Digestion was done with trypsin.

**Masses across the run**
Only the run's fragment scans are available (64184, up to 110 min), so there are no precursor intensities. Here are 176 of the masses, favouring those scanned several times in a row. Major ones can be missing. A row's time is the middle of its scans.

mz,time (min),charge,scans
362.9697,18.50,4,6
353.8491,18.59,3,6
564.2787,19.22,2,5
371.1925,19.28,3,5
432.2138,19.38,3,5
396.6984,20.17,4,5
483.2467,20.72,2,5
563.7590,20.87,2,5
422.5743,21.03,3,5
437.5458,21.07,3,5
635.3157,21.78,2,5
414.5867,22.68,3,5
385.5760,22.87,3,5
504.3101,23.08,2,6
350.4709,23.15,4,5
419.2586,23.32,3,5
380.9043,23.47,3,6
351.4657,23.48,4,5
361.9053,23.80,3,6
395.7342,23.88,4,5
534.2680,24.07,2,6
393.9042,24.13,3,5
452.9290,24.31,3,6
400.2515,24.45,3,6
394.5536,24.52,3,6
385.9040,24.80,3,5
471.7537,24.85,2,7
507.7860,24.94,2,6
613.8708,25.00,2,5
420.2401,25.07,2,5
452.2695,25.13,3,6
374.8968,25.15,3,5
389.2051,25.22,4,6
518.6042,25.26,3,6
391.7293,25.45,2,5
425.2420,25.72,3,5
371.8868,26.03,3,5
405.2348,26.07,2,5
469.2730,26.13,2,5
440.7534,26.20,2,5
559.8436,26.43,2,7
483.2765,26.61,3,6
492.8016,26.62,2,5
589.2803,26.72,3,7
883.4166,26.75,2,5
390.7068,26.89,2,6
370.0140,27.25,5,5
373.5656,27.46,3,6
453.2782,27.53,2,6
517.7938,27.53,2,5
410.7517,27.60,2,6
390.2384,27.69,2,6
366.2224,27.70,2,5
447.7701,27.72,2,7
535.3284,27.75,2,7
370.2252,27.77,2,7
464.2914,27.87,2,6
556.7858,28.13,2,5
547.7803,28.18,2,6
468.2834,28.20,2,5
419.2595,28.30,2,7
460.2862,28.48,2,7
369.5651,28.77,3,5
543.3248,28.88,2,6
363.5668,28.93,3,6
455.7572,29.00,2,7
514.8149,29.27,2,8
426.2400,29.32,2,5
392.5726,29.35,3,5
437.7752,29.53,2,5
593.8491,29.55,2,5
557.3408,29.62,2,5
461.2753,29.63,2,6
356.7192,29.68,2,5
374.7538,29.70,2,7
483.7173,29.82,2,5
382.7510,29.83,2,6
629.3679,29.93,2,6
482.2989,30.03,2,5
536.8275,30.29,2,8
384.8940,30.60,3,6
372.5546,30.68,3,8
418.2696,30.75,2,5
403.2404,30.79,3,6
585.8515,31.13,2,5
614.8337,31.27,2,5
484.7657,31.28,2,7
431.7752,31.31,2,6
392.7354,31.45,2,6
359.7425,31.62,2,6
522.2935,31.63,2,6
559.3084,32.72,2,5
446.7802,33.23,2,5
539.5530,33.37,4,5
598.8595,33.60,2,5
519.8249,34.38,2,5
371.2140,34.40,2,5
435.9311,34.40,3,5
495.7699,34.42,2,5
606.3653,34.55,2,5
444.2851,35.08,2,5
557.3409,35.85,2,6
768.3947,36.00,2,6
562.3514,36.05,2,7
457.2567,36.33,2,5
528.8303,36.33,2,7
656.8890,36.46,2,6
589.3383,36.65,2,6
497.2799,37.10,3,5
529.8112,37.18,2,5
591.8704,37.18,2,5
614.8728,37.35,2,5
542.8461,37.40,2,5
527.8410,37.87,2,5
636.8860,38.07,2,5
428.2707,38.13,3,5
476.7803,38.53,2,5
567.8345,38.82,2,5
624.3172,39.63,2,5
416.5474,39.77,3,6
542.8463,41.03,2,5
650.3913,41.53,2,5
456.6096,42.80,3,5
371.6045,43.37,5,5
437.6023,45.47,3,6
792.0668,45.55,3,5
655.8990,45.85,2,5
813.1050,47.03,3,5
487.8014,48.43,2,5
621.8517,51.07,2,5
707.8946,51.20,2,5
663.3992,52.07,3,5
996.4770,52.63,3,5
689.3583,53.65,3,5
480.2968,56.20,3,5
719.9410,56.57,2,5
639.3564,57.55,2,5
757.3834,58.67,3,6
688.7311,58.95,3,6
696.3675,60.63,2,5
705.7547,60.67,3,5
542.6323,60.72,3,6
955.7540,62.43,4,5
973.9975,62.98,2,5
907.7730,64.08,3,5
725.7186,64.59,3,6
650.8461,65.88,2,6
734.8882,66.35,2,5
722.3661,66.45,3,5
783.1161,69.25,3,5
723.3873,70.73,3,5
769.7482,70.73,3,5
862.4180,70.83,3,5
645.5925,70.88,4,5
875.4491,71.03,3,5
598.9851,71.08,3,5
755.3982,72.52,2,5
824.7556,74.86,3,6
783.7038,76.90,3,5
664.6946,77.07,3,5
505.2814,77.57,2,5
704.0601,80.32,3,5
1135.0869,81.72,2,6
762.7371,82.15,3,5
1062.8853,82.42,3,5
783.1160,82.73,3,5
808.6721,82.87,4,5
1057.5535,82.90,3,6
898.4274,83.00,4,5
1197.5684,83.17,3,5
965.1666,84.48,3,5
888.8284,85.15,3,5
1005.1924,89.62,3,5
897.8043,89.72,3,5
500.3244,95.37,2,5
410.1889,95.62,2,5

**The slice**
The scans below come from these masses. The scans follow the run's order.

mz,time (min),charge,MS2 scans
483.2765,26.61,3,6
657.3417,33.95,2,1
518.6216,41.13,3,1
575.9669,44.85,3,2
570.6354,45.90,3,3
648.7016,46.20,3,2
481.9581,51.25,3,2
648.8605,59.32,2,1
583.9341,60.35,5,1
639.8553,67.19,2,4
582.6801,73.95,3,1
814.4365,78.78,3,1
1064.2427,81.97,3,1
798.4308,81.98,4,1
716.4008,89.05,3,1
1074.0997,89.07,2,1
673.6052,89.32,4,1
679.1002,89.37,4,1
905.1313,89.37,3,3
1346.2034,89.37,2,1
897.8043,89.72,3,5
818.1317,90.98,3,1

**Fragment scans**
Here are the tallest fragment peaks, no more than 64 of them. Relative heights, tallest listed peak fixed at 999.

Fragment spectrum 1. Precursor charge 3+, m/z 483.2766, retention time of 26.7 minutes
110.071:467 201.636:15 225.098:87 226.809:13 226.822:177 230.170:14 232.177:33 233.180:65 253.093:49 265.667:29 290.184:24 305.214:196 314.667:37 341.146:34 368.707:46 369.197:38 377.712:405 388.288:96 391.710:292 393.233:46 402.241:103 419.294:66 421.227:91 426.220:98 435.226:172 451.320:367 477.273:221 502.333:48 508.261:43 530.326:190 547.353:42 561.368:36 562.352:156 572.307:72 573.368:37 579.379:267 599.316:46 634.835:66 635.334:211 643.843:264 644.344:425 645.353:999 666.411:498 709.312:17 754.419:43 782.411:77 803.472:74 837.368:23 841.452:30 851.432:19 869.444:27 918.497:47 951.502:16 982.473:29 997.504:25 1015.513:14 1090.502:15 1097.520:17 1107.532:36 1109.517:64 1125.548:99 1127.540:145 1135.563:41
First choice: [TMTpro]-PQDHSQK[TMTpro]
Confidence: 0.99
Fragment ions:
110.071 467 imm(H)
201.636 15 unknown
225.098 87 int(HS)
226.809 13 unknown
226.822 177 unknown
230.170 14 unknown
232.177 33 unknown
233.180 65 unknown
253.093 49 int(DH)
265.667 29 unknown
290.184 24 unknown
305.214 196 whole tag
314.667 37 unknown
341.146 34 unknown
368.707 46 unknown
369.197 38 unknown
377.712 405 unknown
388.288 96 unknown
391.710 292 b4^2
393.233 46 y4-H2O^2
402.241 103 y4^2
419.294 66 unknown
421.227 91 unknown
426.220 98 b5-H2O^2
435.226 172 b5^2
451.320 367 y1
477.273 221 prec-H2O^3
502.333 48 a2
508.261 43 unknown
530.326 190 b2
547.353 42 unknown
561.368 36 y2-H2O
562.352 156 y2-NH3
572.307 72 unknown
573.368 37 unknown
579.379 267 y2
599.316 46 unknown
634.835 66 unknown
635.334 211 unknown
643.843 264 unknown
644.344 425 unknown
645.353 999 b3
666.411 498 y3
709.312 17 unknown
754.419 43 a4
782.411 77 b4
803.472 74 y4
837.368 23 unknown
841.452 30 a5
851.432 19 b5-H2O
869.444 27 b5
918.497 47 y5
951.502 16 unknown
982.473 29 unknown
997.504 25 b6
1015.513 14 unknown
1090.502 15 unknown
1097.520 17 unknown
1107.532 36 unknown
1109.517 64 unknown
1125.548 99 unknown
1127.540 145 unknown
1135.563 41 unknown

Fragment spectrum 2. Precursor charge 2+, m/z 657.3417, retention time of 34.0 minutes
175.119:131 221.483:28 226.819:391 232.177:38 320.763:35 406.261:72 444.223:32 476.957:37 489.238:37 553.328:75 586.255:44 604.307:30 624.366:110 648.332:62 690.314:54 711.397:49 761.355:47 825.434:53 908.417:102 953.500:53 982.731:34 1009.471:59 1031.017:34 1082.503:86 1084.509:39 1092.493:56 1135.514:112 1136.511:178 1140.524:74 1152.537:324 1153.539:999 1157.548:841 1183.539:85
First choice: [TMTpro]-TFASNQGER
Confidence: 0.99
Fragment ions:
175.119 131 y1
221.483 28 unknown
226.819 391 unknown
232.177 38 unknown
320.763 35 unknown
406.261 72 b1
444.223 32 unknown
476.957 37 unknown
489.238 37 y4
553.328 75 b2
586.255 44 y5-NH3
604.307 30 unknown
624.366 110 b3
648.332 62 prec-H2O^2
690.314 54 y6
711.397 49 b4
761.355 47 y7
825.434 53 b5
908.417 102 y8
953.500 53 b6
982.731 34 unknown
1009.471 59 unknown
1031.017 34 unknown
1082.503 86 unknown
1084.509 39 unknown
1092.493 56 unknown
1135.514 112 unknown
1136.511 178 unknown
1140.524 74 unknown
1152.537 324 unknown
1153.539 999 unknown
1157.548 841 unknown
1183.539 85 unknown

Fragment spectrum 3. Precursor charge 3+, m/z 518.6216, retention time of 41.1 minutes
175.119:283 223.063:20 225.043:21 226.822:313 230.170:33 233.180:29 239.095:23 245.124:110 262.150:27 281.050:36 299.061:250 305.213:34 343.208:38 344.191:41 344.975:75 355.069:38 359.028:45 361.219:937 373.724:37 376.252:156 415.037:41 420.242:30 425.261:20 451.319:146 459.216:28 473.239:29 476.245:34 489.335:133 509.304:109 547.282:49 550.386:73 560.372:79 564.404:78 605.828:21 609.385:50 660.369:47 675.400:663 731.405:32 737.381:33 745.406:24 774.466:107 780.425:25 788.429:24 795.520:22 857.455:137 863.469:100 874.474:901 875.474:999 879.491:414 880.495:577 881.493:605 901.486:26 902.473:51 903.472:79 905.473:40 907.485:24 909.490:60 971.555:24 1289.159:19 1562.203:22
First choice: [TMTpro]-DYPGAHAIIHR
Confidence: 0.90
Fragment ions:
175.119 283 y1
223.063 20 unknown
225.043 21 unknown
226.822 313 unknown
230.170 33 unknown
233.180 29 unknown
239.095 23 unknown
245.124 110 unknown
262.150 27 unknown
281.050 36 unknown
299.061 250 unknown
305.213 34 whole tag
343.208 38 unknown
344.191 41 unknown
344.975 75 unknown
355.069 38 unknown
359.028 45 unknown
361.219 937 unknown
373.724 37 y6^2
376.252 156 unknown
415.037 41 unknown
420.242 30 b1
425.261 20 y3
451.319 146 unknown
459.216 28 unknown
473.239 29 b6^2
476.245 34 unknown
489.335 133 unknown
509.304 109 unknown
547.282 49 unknown
550.386 73 unknown
560.372 79 unknown
564.404 78 unknown
605.828 21 unknown
609.385 50 y5
660.369 47 unknown
675.400 663 unknown
731.405 32 unknown
737.381 33 b4
745.406 24 unknown
774.466 107 unknown
780.425 25 unknown
788.429 24 unknown
795.520 22 unknown
857.455 137 unknown
863.469 100 unknown
874.474 901 unknown
875.474 999 unknown
879.491 414 unknown
880.495 577 unknown
881.493 605 unknown
901.486 26 unknown
902.473 51 unknown
903.472 79 unknown
905.473 40 unknown
907.485 24 unknown
909.490 60 unknown
971.555 24 y9
1289.159 19 unknown
1562.203 22 unknown

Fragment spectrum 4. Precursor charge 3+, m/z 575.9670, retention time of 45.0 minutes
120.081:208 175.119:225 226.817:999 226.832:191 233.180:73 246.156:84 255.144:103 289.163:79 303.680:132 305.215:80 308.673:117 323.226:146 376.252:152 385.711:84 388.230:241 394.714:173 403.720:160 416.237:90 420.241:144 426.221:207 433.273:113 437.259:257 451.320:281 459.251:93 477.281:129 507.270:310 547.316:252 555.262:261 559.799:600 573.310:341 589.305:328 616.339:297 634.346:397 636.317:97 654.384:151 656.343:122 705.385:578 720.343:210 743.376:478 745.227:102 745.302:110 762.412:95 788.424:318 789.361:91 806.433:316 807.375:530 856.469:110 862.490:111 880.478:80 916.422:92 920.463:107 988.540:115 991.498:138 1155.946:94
First choice: [TMTpro]-AGGGSATLSM[Oxidation]GQAAAR
Confidence: 0.99
Fragment ions:
120.081 208 unknown
175.119 225 y1
226.817 999 unknown
226.832 191 unknown
233.180 73 unknown
246.156 84 y2
255.144 103 unknown
289.163 79 unknown
303.680 132 unknown
305.215 80 whole tag
308.673 117 unknown
323.226 146 unknown
376.252 152 b1
385.711 84 unknown
388.230 241 y4
394.714 173 unknown
403.720 160 unknown
416.237 90 unknown
420.241 144 unknown
426.221 207 unknown
433.273 113 b2
437.259 257 unknown
451.320 281 unknown
459.251 93 unknown
477.281 129 unknown
507.270 310 unknown
547.316 252 b4
555.262 261 unknown
559.799 600 unknown
573.310 341 y6
589.305 328 unknown
616.339 297 b5-H2O
634.346 397 b5
636.317 97 unknown
654.384 151 unknown
656.343 122 unknown
705.385 578 b6
720.343 210 y7
743.376 478 y8-CH4SO
745.227 102 unknown
745.302 110 unknown
762.412 95 unknown
788.424 318 b7-H2O
789.361 91 y8-H2O
806.433 316 b7
807.375 530 y8
856.469 110 y9-CH4SO
862.490 111 unknown
880.478 80 unknown
916.422 92 unknown
920.463 107 y9
988.540 115 b9-H2O
991.498 138 unknown
1155.946 94 unknown

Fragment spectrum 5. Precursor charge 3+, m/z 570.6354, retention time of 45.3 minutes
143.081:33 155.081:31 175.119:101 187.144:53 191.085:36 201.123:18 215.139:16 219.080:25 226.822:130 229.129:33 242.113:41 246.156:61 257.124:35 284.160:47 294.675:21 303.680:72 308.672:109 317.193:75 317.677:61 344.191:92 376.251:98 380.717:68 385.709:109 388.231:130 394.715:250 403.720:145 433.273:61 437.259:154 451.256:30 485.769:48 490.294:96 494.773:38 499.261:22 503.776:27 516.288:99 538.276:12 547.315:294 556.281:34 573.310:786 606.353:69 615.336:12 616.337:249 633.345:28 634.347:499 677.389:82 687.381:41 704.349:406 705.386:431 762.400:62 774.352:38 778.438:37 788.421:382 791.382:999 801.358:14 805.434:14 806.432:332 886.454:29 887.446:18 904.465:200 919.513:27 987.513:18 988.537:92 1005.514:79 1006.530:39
Against scan 4, this peptide measures about 15.99 Da lighter. The peaks in common include that scan's b4, b5, b6, b7, y1, y2, y4 and y6. Shifted by that mass: scan 4's y7 to 704.349, y8 to 791.382, y9 to 904.465.
First choice: [TMTpro]-AGGGSATLSMGQAAAR
Confidence: 0.99
Fragment ions:
143.081 33 int(AA)
155.081 31 unknown
175.119 101 y1
187.144 53 int(TL-CO)
191.085 36 int(SM-CO)
201.123 18 int(LS)
215.139 16 int(TL)
219.080 25 int(SM)
226.822 130 unknown
229.129 33 y2-NH3
242.113 41 unknown
246.156 61 y2
257.124 35 int(GQA)
284.160 47 unknown
294.675 21 unknown
303.680 72 unknown
308.672 109 unknown
317.193 75 y3
317.677 61 unknown
344.191 92 unknown
376.251 98 b1
380.717 68 unknown
385.709 109 unknown
388.231 130 y4
394.715 250 unknown
403.720 145 unknown
433.273 61 b2
437.259 154 unknown
451.256 30 unknown
485.769 48 unknown
490.294 96 b3
494.773 38 unknown
499.261 22 y5-NH3
503.776 27 unknown
516.288 99 y5
538.276 12 unknown
547.315 294 b4
556.281 34 y6-NH3
573.310 786 y6
606.353 69 a5
615.336 12 unknown
616.337 249 b5-H2O
633.345 28 unknown
634.347 499 b5
677.389 82 a6
687.381 41 unknown
704.349 406 y7
705.386 431 b6
762.400 62 unknown
774.352 38 y8-NH3
778.438 37 a7
788.421 382 b7-H2O
791.382 999 y8
801.358 14 unknown
805.434 14 unknown
806.432 332 b7
886.454 29 y9-H2O
887.446 18 y9-NH3
904.465 200 y9
919.513 27 b8
987.513 18 unknown
988.537 92 b9-H2O
1005.514 79 y10
1006.530 39 unknown

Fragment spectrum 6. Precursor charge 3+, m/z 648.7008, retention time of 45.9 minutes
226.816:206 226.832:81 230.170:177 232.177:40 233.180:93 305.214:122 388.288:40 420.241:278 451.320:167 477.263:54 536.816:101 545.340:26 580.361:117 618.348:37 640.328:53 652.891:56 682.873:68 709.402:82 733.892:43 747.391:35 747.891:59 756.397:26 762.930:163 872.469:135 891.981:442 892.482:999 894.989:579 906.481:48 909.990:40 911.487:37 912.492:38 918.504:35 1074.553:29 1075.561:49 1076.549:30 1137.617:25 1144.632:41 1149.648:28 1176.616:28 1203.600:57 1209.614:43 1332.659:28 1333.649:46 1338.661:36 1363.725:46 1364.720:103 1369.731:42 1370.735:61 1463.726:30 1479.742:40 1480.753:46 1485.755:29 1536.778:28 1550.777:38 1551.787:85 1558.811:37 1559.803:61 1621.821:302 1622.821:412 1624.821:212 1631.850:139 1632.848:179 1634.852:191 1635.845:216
First choice: [TMTpro]-DGYK[TMTpro]YEEK[TMTpro]
Confidence: 0.99
Fragment ions:
226.816 206 unknown
226.832 81 unknown
230.170 177 unknown
232.177 40 unknown
233.180 93 unknown
305.214 122 whole tag
388.288 40 unknown
420.241 278 b1
451.320 167 y1
477.263 54 b2
536.816 101 b4^2
545.340 26 unknown
580.361 117 y2
618.348 37 b5^2
640.328 53 b3
652.891 56 y5^2
682.873 68 b6^2
709.402 82 y3
733.892 43 unknown
747.391 35 b7^2
747.891 59 b7^2+i
756.397 26 unknown
762.930 163 y7^2
872.469 135 y4
891.981 442 unknown
892.482 999 unknown
894.989 579 unknown
906.481 48 unknown
909.990 40 unknown
911.487 37 unknown
912.492 38 unknown
918.504 35 unknown
1074.553 29 unknown
1075.561 49 unknown
1076.549 30 unknown
1137.617 25 unknown
1144.632 41 unknown
1149.648 28 unknown
1176.616 28 unknown
1203.600 57 unknown
1209.614 43 unknown
1332.659 28 unknown
1333.649 46 unknown
1338.661 36 unknown
1363.725 46 unknown
1364.720 103 b6
1369.731 42 unknown
1370.735 61 unknown
1463.726 30 unknown
1479.742 40 unknown
1480.753 46 unknown
1485.755 29 unknown
1536.778 28 unknown
1550.777 38 unknown
1551.787 85 unknown
1558.811 37 unknown
1559.803 61 unknown
1621.821 302 unknown
1622.821 412 unknown
1624.821 212 unknown
1631.850 139 unknown
1632.848 179 unknown
1634.852 191 unknown
1635.845 216 unknown

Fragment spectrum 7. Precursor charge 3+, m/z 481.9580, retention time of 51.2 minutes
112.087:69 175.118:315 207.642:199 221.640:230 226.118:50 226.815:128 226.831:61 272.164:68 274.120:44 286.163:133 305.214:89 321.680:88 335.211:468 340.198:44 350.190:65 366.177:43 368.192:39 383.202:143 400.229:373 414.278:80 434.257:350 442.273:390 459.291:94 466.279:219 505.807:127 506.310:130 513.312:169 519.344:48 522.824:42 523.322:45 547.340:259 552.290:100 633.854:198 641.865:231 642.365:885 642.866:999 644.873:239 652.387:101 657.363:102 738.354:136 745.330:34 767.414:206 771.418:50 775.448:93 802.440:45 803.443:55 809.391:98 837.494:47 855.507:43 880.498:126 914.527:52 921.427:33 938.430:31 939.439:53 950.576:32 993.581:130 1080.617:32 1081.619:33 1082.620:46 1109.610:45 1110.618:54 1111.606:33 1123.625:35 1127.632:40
First choice: [TMTpro]-EIIDRIPQR
Confidence: 0.99
Fragment ions:
112.087 69 imm(R-NH3)
175.118 315 y1
207.642 199 unknown
221.640 230 unknown
226.118 50 unknown
226.815 128 unknown
226.831 61 unknown
272.164 68 unknown
274.120 44 unknown
286.163 133 unknown
305.214 89 whole tag
321.680 88 unknown
335.211 468 y5^2
340.198 44 unknown
350.190 65 unknown
366.177 43 unknown
368.192 39 unknown
383.202 143 y3-NH3
400.229 373 y3
414.278 80 unknown
434.257 350 b1
442.273 390 unknown
459.291 94 unknown
466.279 219 b5^2
505.807 127 y8^2
506.310 130 y8^2+i
513.312 169 y4
519.344 48 a2
522.824 42 b6^2
523.322 45 b6^2+i
547.340 259 b2
552.290 100 unknown
633.854 198 unknown
641.865 231 unknown
642.365 885 unknown
642.866 999 unknown
644.873 239 unknown
652.387 101 y5-NH3
657.363 102 unknown
738.354 136 unknown
745.330 34 unknown
767.414 206 y6-NH3
771.418 50 unknown
775.448 93 b4
802.440 45 unknown
803.443 55 unknown
809.391 98 unknown
837.494 47 unknown
855.507 43 unknown
880.498 126 y7-NH3
914.527 52 b5-NH3
921.427 33 unknown
938.430 31 unknown
939.439 53 unknown
950.576 32 unknown
993.581 130 y8-NH3
1080.617 32 unknown
1081.619 33 unknown
1082.620 46 unknown
1109.610 45 unknown
1110.618 54 unknown
1111.606 33 unknown
1123.625 35 unknown
1127.632 40 unknown

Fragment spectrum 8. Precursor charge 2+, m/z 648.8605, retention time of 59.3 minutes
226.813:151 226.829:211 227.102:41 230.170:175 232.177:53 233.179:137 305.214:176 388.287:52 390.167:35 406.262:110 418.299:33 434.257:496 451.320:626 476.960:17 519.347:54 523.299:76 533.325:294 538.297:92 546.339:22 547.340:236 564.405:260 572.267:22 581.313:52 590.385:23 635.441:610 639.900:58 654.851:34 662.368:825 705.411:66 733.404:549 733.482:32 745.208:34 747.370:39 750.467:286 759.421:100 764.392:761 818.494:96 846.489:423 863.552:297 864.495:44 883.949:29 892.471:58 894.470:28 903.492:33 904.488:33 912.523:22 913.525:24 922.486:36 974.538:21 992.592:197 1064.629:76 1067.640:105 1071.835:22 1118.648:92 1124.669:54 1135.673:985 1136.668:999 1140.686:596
First choice: [TMTpro]-IDPEYLSR
Confidence: 0.40
Alternatives: another sequence or form [0.60]
Fragment ions:
226.813 151 unknown
226.829 211 unknown
227.102 41 unknown
230.170 175 unknown
232.177 53 unknown
233.179 137 unknown
305.214 176 whole tag
388.287 52 unknown
390.167 35 unknown
406.262 110 unknown
418.299 33 b1
434.257 496 unknown
451.320 626 unknown
476.960 17 unknown
519.347 54 unknown
523.299 76 unknown
533.325 294 b2
538.297 92 y4
546.339 22 unknown
547.340 236 unknown
564.405 260 unknown
572.267 22 unknown
581.313 52 unknown
590.385 23 unknown
635.441 610 unknown
639.900 58 unknown
654.851 34 unknown
662.368 825 unknown
705.411 66 unknown
733.404 549 unknown
733.482 32 unknown
745.208 34 unknown
747.370 39 y6-NH3
750.467 286 unknown
759.421 100 b4
764.392 761 y6
818.494 96 unknown
846.489 423 unknown
863.552 297 unknown
864.495 44 unknown
883.949 29 unknown
892.471 58 unknown
894.470 28 unknown
903.492 33 unknown
904.488 33 unknown
912.523 22 unknown
913.525 24 unknown
922.486 36 b5
974.538 21 unknown
992.592 197 unknown
1064.629 76 unknown
1067.640 105 unknown
1071.835 22 unknown
1118.648 92 unknown
1124.669 54 unknown
1135.673 985 unknown
1136.668 999 unknown
1140.686 596 unknown

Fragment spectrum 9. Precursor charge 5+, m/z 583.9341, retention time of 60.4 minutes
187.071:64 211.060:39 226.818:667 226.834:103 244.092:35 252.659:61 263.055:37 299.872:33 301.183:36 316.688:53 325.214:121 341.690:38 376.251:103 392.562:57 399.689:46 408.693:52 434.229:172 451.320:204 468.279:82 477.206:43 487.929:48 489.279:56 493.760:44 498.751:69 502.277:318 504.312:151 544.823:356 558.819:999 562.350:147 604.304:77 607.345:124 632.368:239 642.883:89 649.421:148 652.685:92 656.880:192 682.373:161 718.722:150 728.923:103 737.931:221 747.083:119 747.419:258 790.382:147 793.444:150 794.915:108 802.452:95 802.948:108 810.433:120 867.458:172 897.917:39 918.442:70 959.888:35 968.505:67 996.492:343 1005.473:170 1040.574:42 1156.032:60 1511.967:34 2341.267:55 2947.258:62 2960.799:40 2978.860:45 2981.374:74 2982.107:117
First choice: [TMTpro]-AIRDGEGLPVEGTEARPTLPTK[TMTpro]
Confidence: 0.90
Fragment ions:
187.071 64 unknown
211.060 39 unknown
226.818 667 unknown
226.834 103 unknown
244.092 35 int(GEG)
252.659 61 unknown
263.055 37 unknown
299.872 33 unknown
301.183 36 unknown
316.688 53 unknown
325.214 121 y3^2
341.690 38 unknown
376.251 103 b1
392.562 57 unknown
399.689 46 unknown
408.693 52 unknown
434.229 172 unknown
451.320 204 y1
468.279 82 unknown
477.206 43 unknown
487.929 48 unknown
489.279 56 unknown
493.760 44 b7-NH3^2
498.751 69 unknown
502.277 318 b7^2
504.312 151 unknown
544.823 356 unknown
558.819 999 b8^2
562.350 147 unknown
604.304 77 unknown
607.345 124 b9^2
632.368 239 unknown
642.883 89 unknown
649.421 148 y3
652.685 92 b16^3
656.880 192 b10^2
682.373 161 unknown
718.722 150 b18^3
728.923 103 y11-H2O^2
737.931 221 y11^2
747.083 119 unknown
747.419 258 unknown
790.382 147 unknown
793.444 150 y12-H2O^2
794.915 108 unknown
802.452 95 y12^2
802.948 108 y12^2+i
810.433 120 unknown
867.458 172 unknown
897.917 39 unknown
918.442 70 unknown
959.888 35 unknown
968.505 67 unknown
996.492 343 unknown
1005.473 170 unknown
1040.574 42 unknown
1156.032 60 unknown
1511.967 34 unknown
2341.267 55 unknown
2947.258 62 unknown
2960.799 40 unknown
2978.860 45 unknown
2981.374 74 unknown
2982.107 117 unknown
Looks chimeric with: [TMTpro]-AQQISQWDSNLR [z=3] - y4 489.279, b2 504.312, y5 604.304, b3 632.368, y6 790.382, y7 918.442, y8 1005.473

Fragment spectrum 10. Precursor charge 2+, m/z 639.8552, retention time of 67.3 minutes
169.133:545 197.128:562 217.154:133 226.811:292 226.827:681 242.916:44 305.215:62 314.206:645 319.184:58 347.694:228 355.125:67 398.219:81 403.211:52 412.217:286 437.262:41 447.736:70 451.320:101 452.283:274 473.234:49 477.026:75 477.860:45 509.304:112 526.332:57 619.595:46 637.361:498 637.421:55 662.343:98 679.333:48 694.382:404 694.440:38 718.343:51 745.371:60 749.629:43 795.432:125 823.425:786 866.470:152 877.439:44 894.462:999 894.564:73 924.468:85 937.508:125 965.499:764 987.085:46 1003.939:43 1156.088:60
First choice: [TMTpro]-FGQGEAAPVV
Confidence: 0.99
Fragment ions:
169.133 545 int(PV-CO)
197.128 562 int(PV)
217.154 133 y2
226.811 292 unknown
226.827 681 unknown
242.916 44 unknown
305.215 62 whole tag
314.206 645 y3
319.184 58 unknown
347.694 228 unknown
355.125 67 unknown
398.219 81 unknown
403.211 52 unknown
412.217 286 unknown
437.262 41 unknown
447.736 70 unknown
451.320 101 unknown
452.283 274 b1
473.234 49 unknown
477.026 75 unknown
477.860 45 unknown
509.304 112 b2
526.332 57 unknown
619.595 46 unknown
637.361 498 b3
637.421 55 unknown
662.343 98 unknown
679.333 48 unknown
694.382 404 b4
694.440 38 unknown
718.343 51 unknown
745.371 60 unknown
749.629 43 unknown
795.432 125 a5
823.425 786 b5
866.470 152 a6
877.439 44 b6-NH3
894.462 999 b6
894.564 73 unknown
924.468 85 unknown
937.508 125 a7
965.499 764 b7
987.085 46 unknown
1003.939 43 unknown
1156.088 60 unknown

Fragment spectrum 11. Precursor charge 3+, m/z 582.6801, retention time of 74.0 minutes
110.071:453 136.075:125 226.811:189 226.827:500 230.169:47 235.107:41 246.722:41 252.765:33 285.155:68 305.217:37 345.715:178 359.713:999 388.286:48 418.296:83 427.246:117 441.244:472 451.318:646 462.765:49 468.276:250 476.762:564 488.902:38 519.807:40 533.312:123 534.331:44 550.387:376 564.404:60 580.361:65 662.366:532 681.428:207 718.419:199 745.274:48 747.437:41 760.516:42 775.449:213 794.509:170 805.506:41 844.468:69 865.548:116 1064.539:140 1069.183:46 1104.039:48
First choice: [TMTpro]-YLHYALMVK[TMTpro]
Confidence: 0.99
Fragment ions:
110.071 453 imm(H)
136.075 125 imm(Y)
226.811 189 unknown
226.827 500 unknown
230.169 47 unknown
235.107 41 int(YA)
246.722 41 unknown
252.765 33 unknown
285.155 68 unknown
305.217 37 unknown
345.715 178 unknown
359.713 999 b3^2
388.286 48 unknown
418.296 83 unknown
427.246 117 unknown
441.244 472 b4^2
451.318 646 y1
462.765 49 unknown
468.276 250 b1
476.762 564 b5^2
488.902 38 unknown
519.807 40 unknown
533.312 123 unknown
534.331 44 unknown
550.387 376 y2
564.404 60 unknown
580.361 65 unknown
662.366 532 unknown
681.428 207 y3
718.419 199 b3
745.274 48 unknown
747.437 41 unknown
760.516 42 unknown
775.449 213 unknown
794.509 170 y4
805.506 41 unknown
844.468 69 unknown
865.548 116 y5
1064.539 140 unknown
1069.183 46 unknown
1104.039 48 unknown

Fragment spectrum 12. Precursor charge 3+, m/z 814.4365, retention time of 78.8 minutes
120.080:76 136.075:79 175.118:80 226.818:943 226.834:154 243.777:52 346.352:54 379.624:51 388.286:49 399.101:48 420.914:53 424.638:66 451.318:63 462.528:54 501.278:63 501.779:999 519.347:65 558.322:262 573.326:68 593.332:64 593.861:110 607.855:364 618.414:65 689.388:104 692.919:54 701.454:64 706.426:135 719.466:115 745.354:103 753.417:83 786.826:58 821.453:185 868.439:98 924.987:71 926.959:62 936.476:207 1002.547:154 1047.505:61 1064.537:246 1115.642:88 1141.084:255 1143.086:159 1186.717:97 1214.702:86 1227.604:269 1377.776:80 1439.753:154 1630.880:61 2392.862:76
First choice: [TMTpro]-REIPSDIVYQDDLVTAFR
Confidence: 0.99
Fragment ions:
120.080 76 imm(F)
136.075 79 imm(Y)
175.118 80 y1
226.818 943 unknown
226.834 154 unknown
243.777 52 unknown
346.352 54 unknown
379.624 51 unknown
388.286 49 unknown
399.101 48 unknown
420.914 53 unknown
424.638 66 unknown
451.318 63 unknown
462.528 54 unknown
501.278 63 unknown
501.779 999 b6^2
519.347 65 unknown
558.322 262 b7^2
573.326 68 b2-NH3
593.332 64 y5
593.861 110 unknown
607.855 364 b8^2
618.414 65 unknown
689.388 104 b9^2
692.919 54 unknown
701.454 64 unknown
706.426 135 y6
719.466 115 unknown
745.354 103 unknown
753.417 83 b10^2
786.826 58 unknown
821.453 185 y7
868.439 98 b12^2
924.987 71 b13^2
926.959 62 unknown
936.476 207 y8
1002.547 154 b6
1047.505 61 y9-NH3
1064.537 246 y9
1115.642 88 b7
1141.084 255 unknown
1143.086 159 unknown
1186.717 97 a8
1214.702 86 b8
1227.604 269 y10
1377.776 80 b9
1439.753 154 y12
1630.880 61 unknown
2392.862 76 unknown

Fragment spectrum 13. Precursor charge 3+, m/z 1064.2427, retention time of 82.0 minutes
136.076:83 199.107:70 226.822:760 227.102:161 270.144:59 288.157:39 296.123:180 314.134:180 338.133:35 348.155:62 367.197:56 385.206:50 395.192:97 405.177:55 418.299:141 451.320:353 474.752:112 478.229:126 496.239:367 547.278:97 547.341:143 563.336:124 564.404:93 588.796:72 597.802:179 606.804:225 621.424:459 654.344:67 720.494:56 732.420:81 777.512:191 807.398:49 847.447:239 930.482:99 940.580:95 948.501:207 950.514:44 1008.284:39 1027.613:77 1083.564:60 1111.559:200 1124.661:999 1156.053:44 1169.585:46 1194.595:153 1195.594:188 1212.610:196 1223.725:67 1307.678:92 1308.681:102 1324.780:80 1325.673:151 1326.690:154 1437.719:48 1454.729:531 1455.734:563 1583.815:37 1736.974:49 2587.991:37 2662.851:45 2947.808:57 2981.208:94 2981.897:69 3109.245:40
First choice: [TMTpro]-IEGQDTYTIEPESVTVPSYGVGLK[TMTpro]
Confidence: 0.99
Fragment ions:
136.076 83 imm(Y)
199.107 70 int(EP-CO)
226.822 760 unknown
227.102 161 int(EP)
270.144 59 int(SVT-H2O)
288.157 39 int(SVT)
296.123 180 int(PES-H2O)
314.134 180 int(PES)
338.133 35 unknown
348.155 62 int(PSY)
367.197 56 unknown
385.206 50 int(TVPS)
395.192 97 unknown
405.177 55 int(PSYG)
418.299 141 b1
451.320 353 y1
474.752 112 unknown
478.229 126 unknown
496.239 367 unknown
547.278 97 unknown
547.341 143 b2
563.336 124 unknown
564.404 93 y2
588.796 72 unknown
597.802 179 unknown
606.804 225 unknown
621.424 459 y3
654.344 67 unknown
720.494 56 y4
732.420 81 b4
777.512 191 y5
807.398 49 unknown
847.447 239 b5
930.482 99 b6-H2O
940.580 95 y6
948.501 207 b6
950.514 44 unknown
1008.284 39 unknown
1027.613 77 y7
1083.564 60 a7
1111.559 200 b7
1124.661 999 y8
1156.053 44 unknown
1169.585 46 unknown
1194.595 153 b8-H2O
1195.594 188 b8-H2O+i
1212.610 196 b8
1223.725 67 y9
1307.678 92 b9-H2O
1308.681 102 b9-H2O+i
1324.780 80 y10
1325.673 151 unknown
1326.690 154 unknown
1437.719 48 b10-NH3
1454.729 531 b10
1455.734 563 b10+i
1583.815 37 unknown
1736.974 49 y14
2587.991 37 unknown
2662.851 45 unknown
2947.808 57 unknown
2981.208 94 unknown
2981.897 69 unknown
3109.245 40 unknown

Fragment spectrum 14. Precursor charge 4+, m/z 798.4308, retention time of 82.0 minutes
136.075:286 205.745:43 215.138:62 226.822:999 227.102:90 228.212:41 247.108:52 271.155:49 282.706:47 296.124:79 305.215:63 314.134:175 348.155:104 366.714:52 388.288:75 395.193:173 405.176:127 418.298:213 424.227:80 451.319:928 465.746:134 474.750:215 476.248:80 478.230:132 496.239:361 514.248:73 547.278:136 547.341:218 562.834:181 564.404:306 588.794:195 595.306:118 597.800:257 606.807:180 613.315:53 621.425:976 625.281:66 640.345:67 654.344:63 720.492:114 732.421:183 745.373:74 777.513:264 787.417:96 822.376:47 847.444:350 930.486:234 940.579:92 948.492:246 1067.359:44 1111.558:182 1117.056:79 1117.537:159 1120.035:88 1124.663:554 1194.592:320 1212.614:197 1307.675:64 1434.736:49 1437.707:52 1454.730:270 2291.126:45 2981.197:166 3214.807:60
Same neutral mass as scan 13, at another charge and at about the same time. The peaks in common include scan 13's b10, y1, y2, y3, y4, y5, y6 and y8.
First choice: [TMTpro]-IEGQDTYTIEPESVTVPSYGVGLK[TMTpro]
Confidence: 0.99
Fragment ions:
136.075 286 imm(Y)
205.745 43 unknown
215.138 62 int(TI)
226.822 999 unknown
227.102 90 int(EP)
228.212 41 unknown
247.108 52 unknown
271.155 49 unknown
282.706 47 y2^2
296.124 79 int(PES-H2O)
305.215 63 whole tag
314.134 175 int(PES)
348.155 104 int(PSY)
366.714 52 unknown
388.288 75 unknown
395.193 173 unknown
405.176 127 int(PSYG)
418.298 213 b1
424.227 80 unknown
451.319 928 y1
465.746 134 unknown
474.750 215 unknown
476.248 80 unknown
478.230 132 unknown
496.239 361 unknown
514.248 73 int(PESVT)
547.278 136 unknown
547.341 218 b2
562.834 181 y8^2
564.404 306 y2
588.794 195 unknown
595.306 118 unknown
597.800 257 unknown
606.807 180 unknown
613.315 53 int(PESVTV)
621.425 976 y3
625.281 66 unknown
640.345 67 unknown
654.344 63 unknown
720.492 114 y4
732.421 183 b4
745.373 74 unknown
777.513 264 y5
787.417 96 unknown
822.376 47 unknown
847.444 350 b5
930.486 234 b6-H2O
940.579 92 y6
948.492 246 b6
1067.359 44 unknown
1111.558 182 b7
1117.056 79 unknown
1117.537 159 unknown
1120.035 88 unknown
1124.663 554 y8
1194.592 320 b8-H2O
1212.614 197 b8
1307.675 64 b9-H2O
1434.736 49 unknown
1437.707 52 b10-NH3
1454.730 270 b10
2291.126 45 unknown
2981.197 166 unknown
3214.807 60 unknown

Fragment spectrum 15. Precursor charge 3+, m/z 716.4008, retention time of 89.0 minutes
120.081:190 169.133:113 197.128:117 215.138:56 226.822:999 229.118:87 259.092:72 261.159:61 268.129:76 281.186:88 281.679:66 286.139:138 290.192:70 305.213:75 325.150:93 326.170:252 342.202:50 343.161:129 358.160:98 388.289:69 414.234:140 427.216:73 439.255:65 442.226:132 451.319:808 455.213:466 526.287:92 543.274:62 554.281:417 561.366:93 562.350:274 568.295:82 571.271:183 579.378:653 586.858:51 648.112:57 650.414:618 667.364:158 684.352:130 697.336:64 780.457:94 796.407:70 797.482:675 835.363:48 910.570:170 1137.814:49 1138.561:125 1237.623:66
First choice: GDLGVEIPVEEVIFAQK[TMTpro]
Confidence: 0.99
Fragment ions:
120.081 190 imm(F)
169.133 113 int(PV-CO)
197.128 117 int(PV)
215.138 56 unknown
226.822 999 unknown
229.118 87 int(DL)
259.092 72 int(EE)
261.159 61 int(IF)
268.129 76 b3-H2O
281.186 88 unknown
281.679 66 y2-NH3^2
286.139 138 b3
290.192 70 y2^2
305.213 75 whole tag
325.150 93 b4-H2O
326.170 252 int(PVE)
342.202 50 int(VEI)
343.161 129 b4
358.160 98 int(VEE)
388.289 69 unknown
414.234 140 a5
427.216 73 unknown
439.255 65 int(VEIP)
442.226 132 b5
451.319 808 y1
455.213 466 int(PVEE)
526.287 92 unknown
543.274 62 a6
554.281 417 int(PVEEV)
561.366 93 y2-H2O
562.350 274 y2-NH3
568.295 82 unknown
571.271 183 b6
579.378 653 y2
586.858 51 unknown
648.112 57 unknown
650.414 618 y3
667.364 158 int(PVEEVI)
684.352 130 b7
697.336 64 unknown
780.457 94 y4-NH3
796.407 70 unknown
797.482 675 y4
835.363 48 unknown
910.570 170 y5
1137.814 49 unknown
1138.561 125 b11
1237.623 66 b12

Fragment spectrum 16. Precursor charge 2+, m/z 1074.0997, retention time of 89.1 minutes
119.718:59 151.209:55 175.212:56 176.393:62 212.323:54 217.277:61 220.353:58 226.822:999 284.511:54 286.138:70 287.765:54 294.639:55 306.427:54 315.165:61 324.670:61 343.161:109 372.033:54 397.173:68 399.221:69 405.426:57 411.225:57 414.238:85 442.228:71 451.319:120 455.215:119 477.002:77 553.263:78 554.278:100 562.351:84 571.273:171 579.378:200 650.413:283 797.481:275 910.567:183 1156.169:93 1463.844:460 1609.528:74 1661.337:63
The same neutral mass as scan 15, at another charge and at about the same time. Shared peaks include scan 15's b4, b5, b6, y1, y2, y3, y4 and y5.
First choice: GDLGVEIPVEEVIFAQK[TMTpro]
Confidence: 0.99
Fragment ions:
119.718 59 unknown
151.209 55 unknown
175.212 56 unknown
176.393 62 unknown
212.323 54 unknown
217.277 61 unknown
220.353 58 unknown
226.822 999 unknown
284.511 54 unknown
286.138 70 b3
287.765 54 unknown
294.639 55 unknown
306.427 54 unknown
315.165 61 a4
324.670 61 unknown
343.161 109 b4
372.033 54 unknown
397.173 68 unknown
399.221 69 int(LGVE)
405.426 57 unknown
411.225 57 unknown
414.238 85 unknown
442.228 71 b5
451.319 120 y1
455.215 119 int(PVEE)
477.002 77 unknown
553.263 78 b6-H2O
554.278 100 int(PVEEV)
562.351 84 y2-NH3
571.273 171 b6
579.378 200 y2
650.413 283 y3
797.481 275 y4
910.567 183 y5
1156.169 93 unknown
1463.844 460 y10
1609.528 74 unknown
1661.337 63 unknown

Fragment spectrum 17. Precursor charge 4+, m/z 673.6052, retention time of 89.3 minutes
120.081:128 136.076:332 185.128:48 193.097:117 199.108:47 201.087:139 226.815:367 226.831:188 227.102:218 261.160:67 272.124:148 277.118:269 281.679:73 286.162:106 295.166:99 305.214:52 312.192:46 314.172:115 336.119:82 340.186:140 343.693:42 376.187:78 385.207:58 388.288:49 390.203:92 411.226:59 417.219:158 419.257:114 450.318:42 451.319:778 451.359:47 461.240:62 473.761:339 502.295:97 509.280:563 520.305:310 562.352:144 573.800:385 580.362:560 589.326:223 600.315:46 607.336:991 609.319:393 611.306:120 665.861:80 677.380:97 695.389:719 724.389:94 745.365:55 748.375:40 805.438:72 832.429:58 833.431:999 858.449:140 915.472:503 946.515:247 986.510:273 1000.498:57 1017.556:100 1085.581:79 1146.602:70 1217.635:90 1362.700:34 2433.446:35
First choice: [TMTpro]-NTSPEIAEAIFEVAGYDEK[TMTpro]
Confidence: 0.99
Fragment ions:
120.081 128 imm(F)
136.076 332 imm(Y)
185.128 48 int(IA)
193.097 117 unknown
199.108 47 int(PE-CO)
201.087 139 int(AE)
226.815 367 unknown
226.831 188 unknown
227.102 218 int(PE)
261.160 67 int(IF)
272.124 148 int(AEA)
277.118 269 int(FE)
281.679 73 y2-H2O^2
286.162 106 unknown
295.166 99 unknown
305.214 52 whole tag
312.192 46 unknown
314.172 115 int(EIA)
336.119 82 int(GYD)
340.186 140 int(PEI)
343.693 42 unknown
376.187 78 int(FEV)
385.207 58 int(IAEA)
388.288 49 unknown
390.203 92 int(IFE)
411.226 59 int(PEIA)
417.219 158 unknown
419.257 114 b1
450.318 42 unknown
451.319 778 y1
451.359 47 unknown
461.240 62 int(EAIF)
473.761 339 unknown
502.295 97 b2-H2O
509.280 563 unknown
520.305 310 b2
562.352 144 y2-H2O
573.800 385 unknown
580.362 560 y2
589.326 223 b3-H2O
600.315 46 unknown
607.336 991 b3
609.319 393 unknown
611.306 120 int(PEIAEA)
665.861 80 unknown
677.380 97 y3-H2O
695.389 719 y3
724.389 94 unknown
745.365 55 unknown
748.375 40 unknown
805.438 72 a5
832.429 58 unknown
833.431 999 b5
858.449 140 y4
915.472 503 y5
946.515 247 b6
986.510 273 y6
1000.498 57 unknown
1017.556 100 b7
1085.581 79 y7
1146.602 70 b8
1217.635 90 b9
1362.700 34 unknown
2433.446 35 unknown

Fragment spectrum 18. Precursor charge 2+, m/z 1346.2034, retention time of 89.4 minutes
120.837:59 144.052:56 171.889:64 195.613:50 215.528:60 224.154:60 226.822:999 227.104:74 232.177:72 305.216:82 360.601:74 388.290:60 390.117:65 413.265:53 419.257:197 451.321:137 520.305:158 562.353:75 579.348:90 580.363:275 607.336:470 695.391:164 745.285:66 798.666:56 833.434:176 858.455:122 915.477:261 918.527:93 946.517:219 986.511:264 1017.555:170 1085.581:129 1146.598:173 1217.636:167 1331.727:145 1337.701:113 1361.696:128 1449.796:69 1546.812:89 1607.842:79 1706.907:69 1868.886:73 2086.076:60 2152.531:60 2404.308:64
Same neutral mass as scan 17, at another charge and at about the same time. The peaks in common include that scan's b9, y1, y2, y3, y4, y5, y6 and y7.
First choice: [TMTpro]-NTSPEIAEAIFEVAGYDEK[TMTpro]
Confidence: 0.99
Fragment ions:
120.837 59 unknown
144.052 56 unknown
171.889 64 unknown
195.613 50 unknown
215.528 60 unknown
224.154 60 unknown
226.822 999 unknown
227.104 74 int(PE)
232.177 72 unknown
305.216 82 whole tag
360.601 74 unknown
388.290 60 unknown
390.117 65 unknown
413.265 53 unknown
419.257 197 b1
451.321 137 y1
520.305 158 b2
562.353 75 y2-H2O
579.348 90 a3
580.363 275 y2
607.336 470 b3
695.391 164 y3
745.285 66 unknown
798.666 56 unknown
833.434 176 b5
858.455 122 y4
915.477 261 y5
918.527 93 a6
946.517 219 b6
986.511 264 y6
1017.555 170 b7
1085.581 129 y7
1146.598 173 b8
1217.636 167 b9
1331.727 145 unknown
1337.701 113 prec-NH3^2
1361.696 128 y9
1449.796 69 unknown
1546.812 89 unknown
1607.842 79 unknown
1706.907 69 unknown
1868.886 73 unknown
2086.076 60 unknown
2152.531 60 unknown
2404.308 64 unknown

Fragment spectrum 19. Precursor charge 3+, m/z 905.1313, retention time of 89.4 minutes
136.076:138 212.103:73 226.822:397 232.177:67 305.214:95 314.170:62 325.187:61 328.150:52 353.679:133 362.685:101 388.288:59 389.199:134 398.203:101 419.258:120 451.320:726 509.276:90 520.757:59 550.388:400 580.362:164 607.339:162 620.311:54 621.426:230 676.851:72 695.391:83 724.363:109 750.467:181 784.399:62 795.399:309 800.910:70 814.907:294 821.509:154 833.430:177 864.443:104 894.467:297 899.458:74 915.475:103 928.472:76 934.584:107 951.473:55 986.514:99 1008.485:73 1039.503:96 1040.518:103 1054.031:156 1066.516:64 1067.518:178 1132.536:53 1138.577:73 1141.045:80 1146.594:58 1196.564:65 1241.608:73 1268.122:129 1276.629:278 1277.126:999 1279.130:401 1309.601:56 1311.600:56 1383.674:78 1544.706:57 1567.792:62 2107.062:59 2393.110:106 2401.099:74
Against scan 18, the neutral mass is about 21.98 Da heavier. The peaks in common include scan 18's b3, b5, b8, y1, y2, y3, y5 and y6. Moved by the same mass: scan 18's y9 to 1383.674.
First choice: [TMTpro]-NTSPEIAEAIFEVAGYDEK[TMTpro] with a sodium ion in place of a proton (+21.982 Da) (unlocalised)
Confidence: 0.90
Fragment ions:
136.076 138 imm(Y)
212.103 73 unknown
226.822 397 unknown
232.177 67 unknown
305.214 95 whole tag
314.170 62 int(EIA)
325.187 61 unknown
328.150 52 unknown
353.679 133 unknown
362.685 101 unknown
388.288 59 unknown
389.199 134 unknown
398.203 101 unknown
419.258 120 b1
451.320 726 y1
509.276 90 unknown
520.757 59 unknown
550.388 400 unknown
580.362 164 y2
607.339 162 b3
620.311 54 unknown
621.426 230 unknown
676.851 72 unknown
695.391 83 y3
724.363 109 unknown
750.467 181 unknown
784.399 62 y11^2
795.399 309 unknown
800.910 70 unknown
814.907 294 unknown
821.509 154 unknown
833.430 177 b5
864.443 104 unknown
894.467 297 unknown
899.458 74 prec-NH3^3
915.475 103 y5
928.472 76 unknown
934.584 107 unknown
951.473 55 unknown
986.514 99 y6
1008.485 73 unknown
1039.503 96 unknown
1040.518 103 unknown
1054.031 156 y16^2
1066.516 64 unknown
1067.518 178 unknown
1132.536 53 unknown
1138.577 73 unknown
1141.045 80 unknown
1146.594 58 b8
1196.564 65 unknown
1241.608 73 unknown
1268.122 129 unknown
1276.629 278 unknown
1277.126 999 unknown
1279.130 401 unknown
1309.601 56 unknown
1311.600 56 unknown
1383.674 78 y9
1544.706 57 unknown
1567.792 62 y11
2107.062 59 y16
2393.110 106 unknown
2401.099 74 unknown

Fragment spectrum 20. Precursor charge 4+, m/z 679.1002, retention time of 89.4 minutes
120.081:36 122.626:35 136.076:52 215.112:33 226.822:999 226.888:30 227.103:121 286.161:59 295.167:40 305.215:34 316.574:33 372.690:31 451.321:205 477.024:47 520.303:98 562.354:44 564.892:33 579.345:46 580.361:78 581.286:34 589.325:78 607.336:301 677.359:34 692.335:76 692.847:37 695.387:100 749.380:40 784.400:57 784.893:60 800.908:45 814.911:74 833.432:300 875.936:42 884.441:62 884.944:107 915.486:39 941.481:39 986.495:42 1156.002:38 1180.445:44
The same neutral mass as scan 19, in a different charge state and at about the same time. Recurring here: scan 19's b3, b5, y1, y2, y3 and y11^2.
First choice: [TMTpro]-NTSPEIAEAIFEVAGYDEK[TMTpro], carrying a sodium ion in place of a proton (+21.982 Da) at an undetermined site
Confidence: 0.90
Fragment ions:
120.081 36 imm(F)
122.626 35 unknown
136.076 52 imm(Y)
215.112 33 unknown
226.822 999 unknown
226.888 30 unknown
227.103 121 int(PE)
286.161 59 unknown
295.167 40 unknown
305.215 34 whole tag
316.574 33 unknown
372.690 31 unknown
451.321 205 y1
477.024 47 unknown
520.303 98 b2
562.354 44 y2-H2O
564.892 33 unknown
579.345 46 a3
580.361 78 y2
581.286 34 unknown
589.325 78 b3-H2O
607.336 301 b3
677.359 34 unknown
692.335 76 y9^2
692.847 37 unknown
695.387 100 y3
749.380 40 unknown
784.400 57 y11^2
784.893 60 unknown
800.908 45 unknown
814.911 74 unknown
833.432 300 b5
875.936 42 y13-NH3^2
884.441 62 y13^2
884.944 107 y13^2+i
915.486 39 unknown
941.481 39 unknown
986.495 42 unknown
1156.002 38 unknown
1180.445 44 unknown

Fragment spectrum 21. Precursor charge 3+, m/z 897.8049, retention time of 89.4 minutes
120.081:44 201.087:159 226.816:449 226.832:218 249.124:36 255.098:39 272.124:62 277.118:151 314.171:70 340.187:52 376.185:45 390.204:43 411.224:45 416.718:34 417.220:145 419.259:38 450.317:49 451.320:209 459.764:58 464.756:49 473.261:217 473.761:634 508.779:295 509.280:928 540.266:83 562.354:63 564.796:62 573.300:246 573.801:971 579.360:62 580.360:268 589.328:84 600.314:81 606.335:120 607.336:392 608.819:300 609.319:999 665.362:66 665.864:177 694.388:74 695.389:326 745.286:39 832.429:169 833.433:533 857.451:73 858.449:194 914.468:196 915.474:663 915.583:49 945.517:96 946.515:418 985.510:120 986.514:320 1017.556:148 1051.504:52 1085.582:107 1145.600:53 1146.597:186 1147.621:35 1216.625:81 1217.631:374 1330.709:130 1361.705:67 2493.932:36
Same neutral mass as scan 18, at another charge and at about the same time. The peaks in common include that scan's y1, y2, y3, y4, y5, y6, y7 and y9.
First choice: [TMTpro]-NTSPEIAEAIFEVAGYDEK[TMTpro]
Confidence: 0.99
Fragment ions:
120.081 44 imm(F)
201.087 159 unknown
226.816 449 unknown
226.832 218 unknown
249.124 36 unknown
255.098 39 unknown
272.124 62 int(AEA)
277.118 151 unknown
314.171 70 int(EIA)
340.187 52 int(PEI)
376.185 45 int(FEV)
390.204 43 int(IFE)
411.224 45 int(PEIA)
416.718 34 unknown
417.220 145 unknown
419.259 38 b1
450.317 49 unknown
451.320 209 y1
459.764 58 unknown
464.756 49 unknown
473.261 217 unknown
473.761 634 unknown
508.779 295 unknown
509.280 928 unknown
540.266 83 int(PEIAE)
562.354 63 y2-H2O
564.796 62 unknown
573.300 246 unknown
573.801 971 unknown
579.360 62 unknown
580.360 268 y2
589.328 84 b3-H2O
600.314 81 unknown
606.335 120 unknown
607.336 392 b3
608.819 300 unknown
609.319 999 unknown
665.362 66 unknown
665.864 177 unknown
694.388 74 unknown
695.389 326 y3
745.286 39 unknown
832.429 169 unknown
833.433 533 b5
857.451 73 unknown
858.449 194 y4
914.468 196 unknown
915.474 663 y5
915.583 49 unknown
945.517 96 unknown
946.515 418 b6
985.510 120 y15-H2O^2
986.514 320 y6
1017.556 148 b7
1051.504 52 unknown
1085.582 107 y7
1145.600 53 unknown
1146.597 186 b8
1147.621 35 unknown
1216.625 81 unknown
1217.631 374 b9
1330.709 130 b10
1361.705 67 y9
2493.932 36 unknown

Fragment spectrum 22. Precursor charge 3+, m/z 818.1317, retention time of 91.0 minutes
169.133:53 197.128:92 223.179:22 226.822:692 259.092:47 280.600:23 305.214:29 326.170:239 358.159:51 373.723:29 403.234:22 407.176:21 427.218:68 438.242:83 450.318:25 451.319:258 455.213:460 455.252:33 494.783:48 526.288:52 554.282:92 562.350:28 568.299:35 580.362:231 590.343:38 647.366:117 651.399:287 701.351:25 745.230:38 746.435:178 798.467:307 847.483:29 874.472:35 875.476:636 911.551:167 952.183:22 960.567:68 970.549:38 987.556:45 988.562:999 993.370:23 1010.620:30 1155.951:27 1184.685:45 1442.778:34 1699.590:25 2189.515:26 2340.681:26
First choice: [TMTpro]-GDLGVEIPVEEVIFAQ[Deamidated]K[TMTpro]
Confidence: 0.99
Fragment ions:
169.133 53 int(PV-CO)
197.128 92 int(PV)
223.179 22 unknown
226.822 692 unknown
259.092 47 int(EE)
280.600 23 unknown
305.214 29 whole tag
326.170 239 int(PVE)
358.159 51 int(VEE)
373.723 29 unknown
403.234 22 unknown
407.176 21 unknown
427.218 68 unknown
438.242 83 unknown
450.318 25 unknown
451.319 258 y1
455.213 460 int(PVEE)
455.252 33 unknown
494.783 48 unknown
526.288 52 unknown
554.282 92 int(PVEEV)
562.350 28 a3
568.299 35 unknown
580.362 231 y2
590.343 38 b3
647.366 117 b4
651.399 287 y3
701.351 25 unknown
745.230 38 unknown
746.435 178 b5
798.467 307 y4
847.483 29 a6
874.472 35 unknown
875.476 636 b6
911.551 167 y5
952.183 22 unknown
960.567 68 a7
970.549 38 b7-H2O
987.556 45 unknown
988.562 999 b7
993.370 23 unknown
1010.620 30 y6
1155.951 27 unknown
1184.685 45 b9
1442.778 34 b11
1699.590 25 unknown
2189.515 26 unknown
2340.681 26 unknown

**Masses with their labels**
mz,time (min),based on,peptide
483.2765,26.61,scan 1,[TMTpro]-PQDHSQK[TMTpro]
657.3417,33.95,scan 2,[TMTpro]-TFASNQGER
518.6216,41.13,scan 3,[TMTpro]-DYPGAHAIIHR
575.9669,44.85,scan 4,[TMTpro]-AGGGSATLSM[Oxidation]GQAAAR
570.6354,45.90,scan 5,[TMTpro]-AGGGSATLSMGQAAAR
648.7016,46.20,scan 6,[TMTpro]-DGYK[TMTpro]YEEK[TMTpro]
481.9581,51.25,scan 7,[TMTpro]-EIIDRIPQR
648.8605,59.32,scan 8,[TMTpro]-IDPEYLSR (only a guess)
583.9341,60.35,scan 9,[TMTpro]-AIRDGEGLPVEGTEARPTLPTK[TMTpro]
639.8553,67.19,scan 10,[TMTpro]-FGQGEAAPVV
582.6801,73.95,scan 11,[TMTpro]-YLHYALMVK[TMTpro]
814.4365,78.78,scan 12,[TMTpro]-REIPSDIVYQDDLVTAFR
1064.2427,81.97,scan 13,[TMTpro]-IEGQDTYTIEPESVTVPSYGVGLK[TMTpro]
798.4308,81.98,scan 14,[TMTpro]-IEGQDTYTIEPESVTVPSYGVGLK[TMTpro]
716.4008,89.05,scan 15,GDLGVEIPVEEVIFAQK[TMTpro]
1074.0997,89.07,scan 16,GDLGVEIPVEEVIFAQK[TMTpro]
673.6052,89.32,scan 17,[TMTpro]-NTSPEIAEAIFEVAGYDEK[TMTpro]
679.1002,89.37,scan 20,[TMTpro]-NTSPEIAEAIFEVAGYDEK[TMTpro] with a sodium ion in place of a proton (+21.982 Da); the site is not settled
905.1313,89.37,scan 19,"[TMTpro]-NTSPEIAEAIFEVAGYDEK[TMTpro], carrying a sodium ion in place of a proton (+21.982 Da) at an undetermined site"
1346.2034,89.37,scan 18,[TMTpro]-NTSPEIAEAIFEVAGYDEK[TMTpro]
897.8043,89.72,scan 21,[TMTpro]-NTSPEIAEAIFEVAGYDEK[TMTpro]
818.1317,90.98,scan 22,[TMTpro]-GDLGVEIPVEEVIFAQ[Deamidated]K[TMTpro]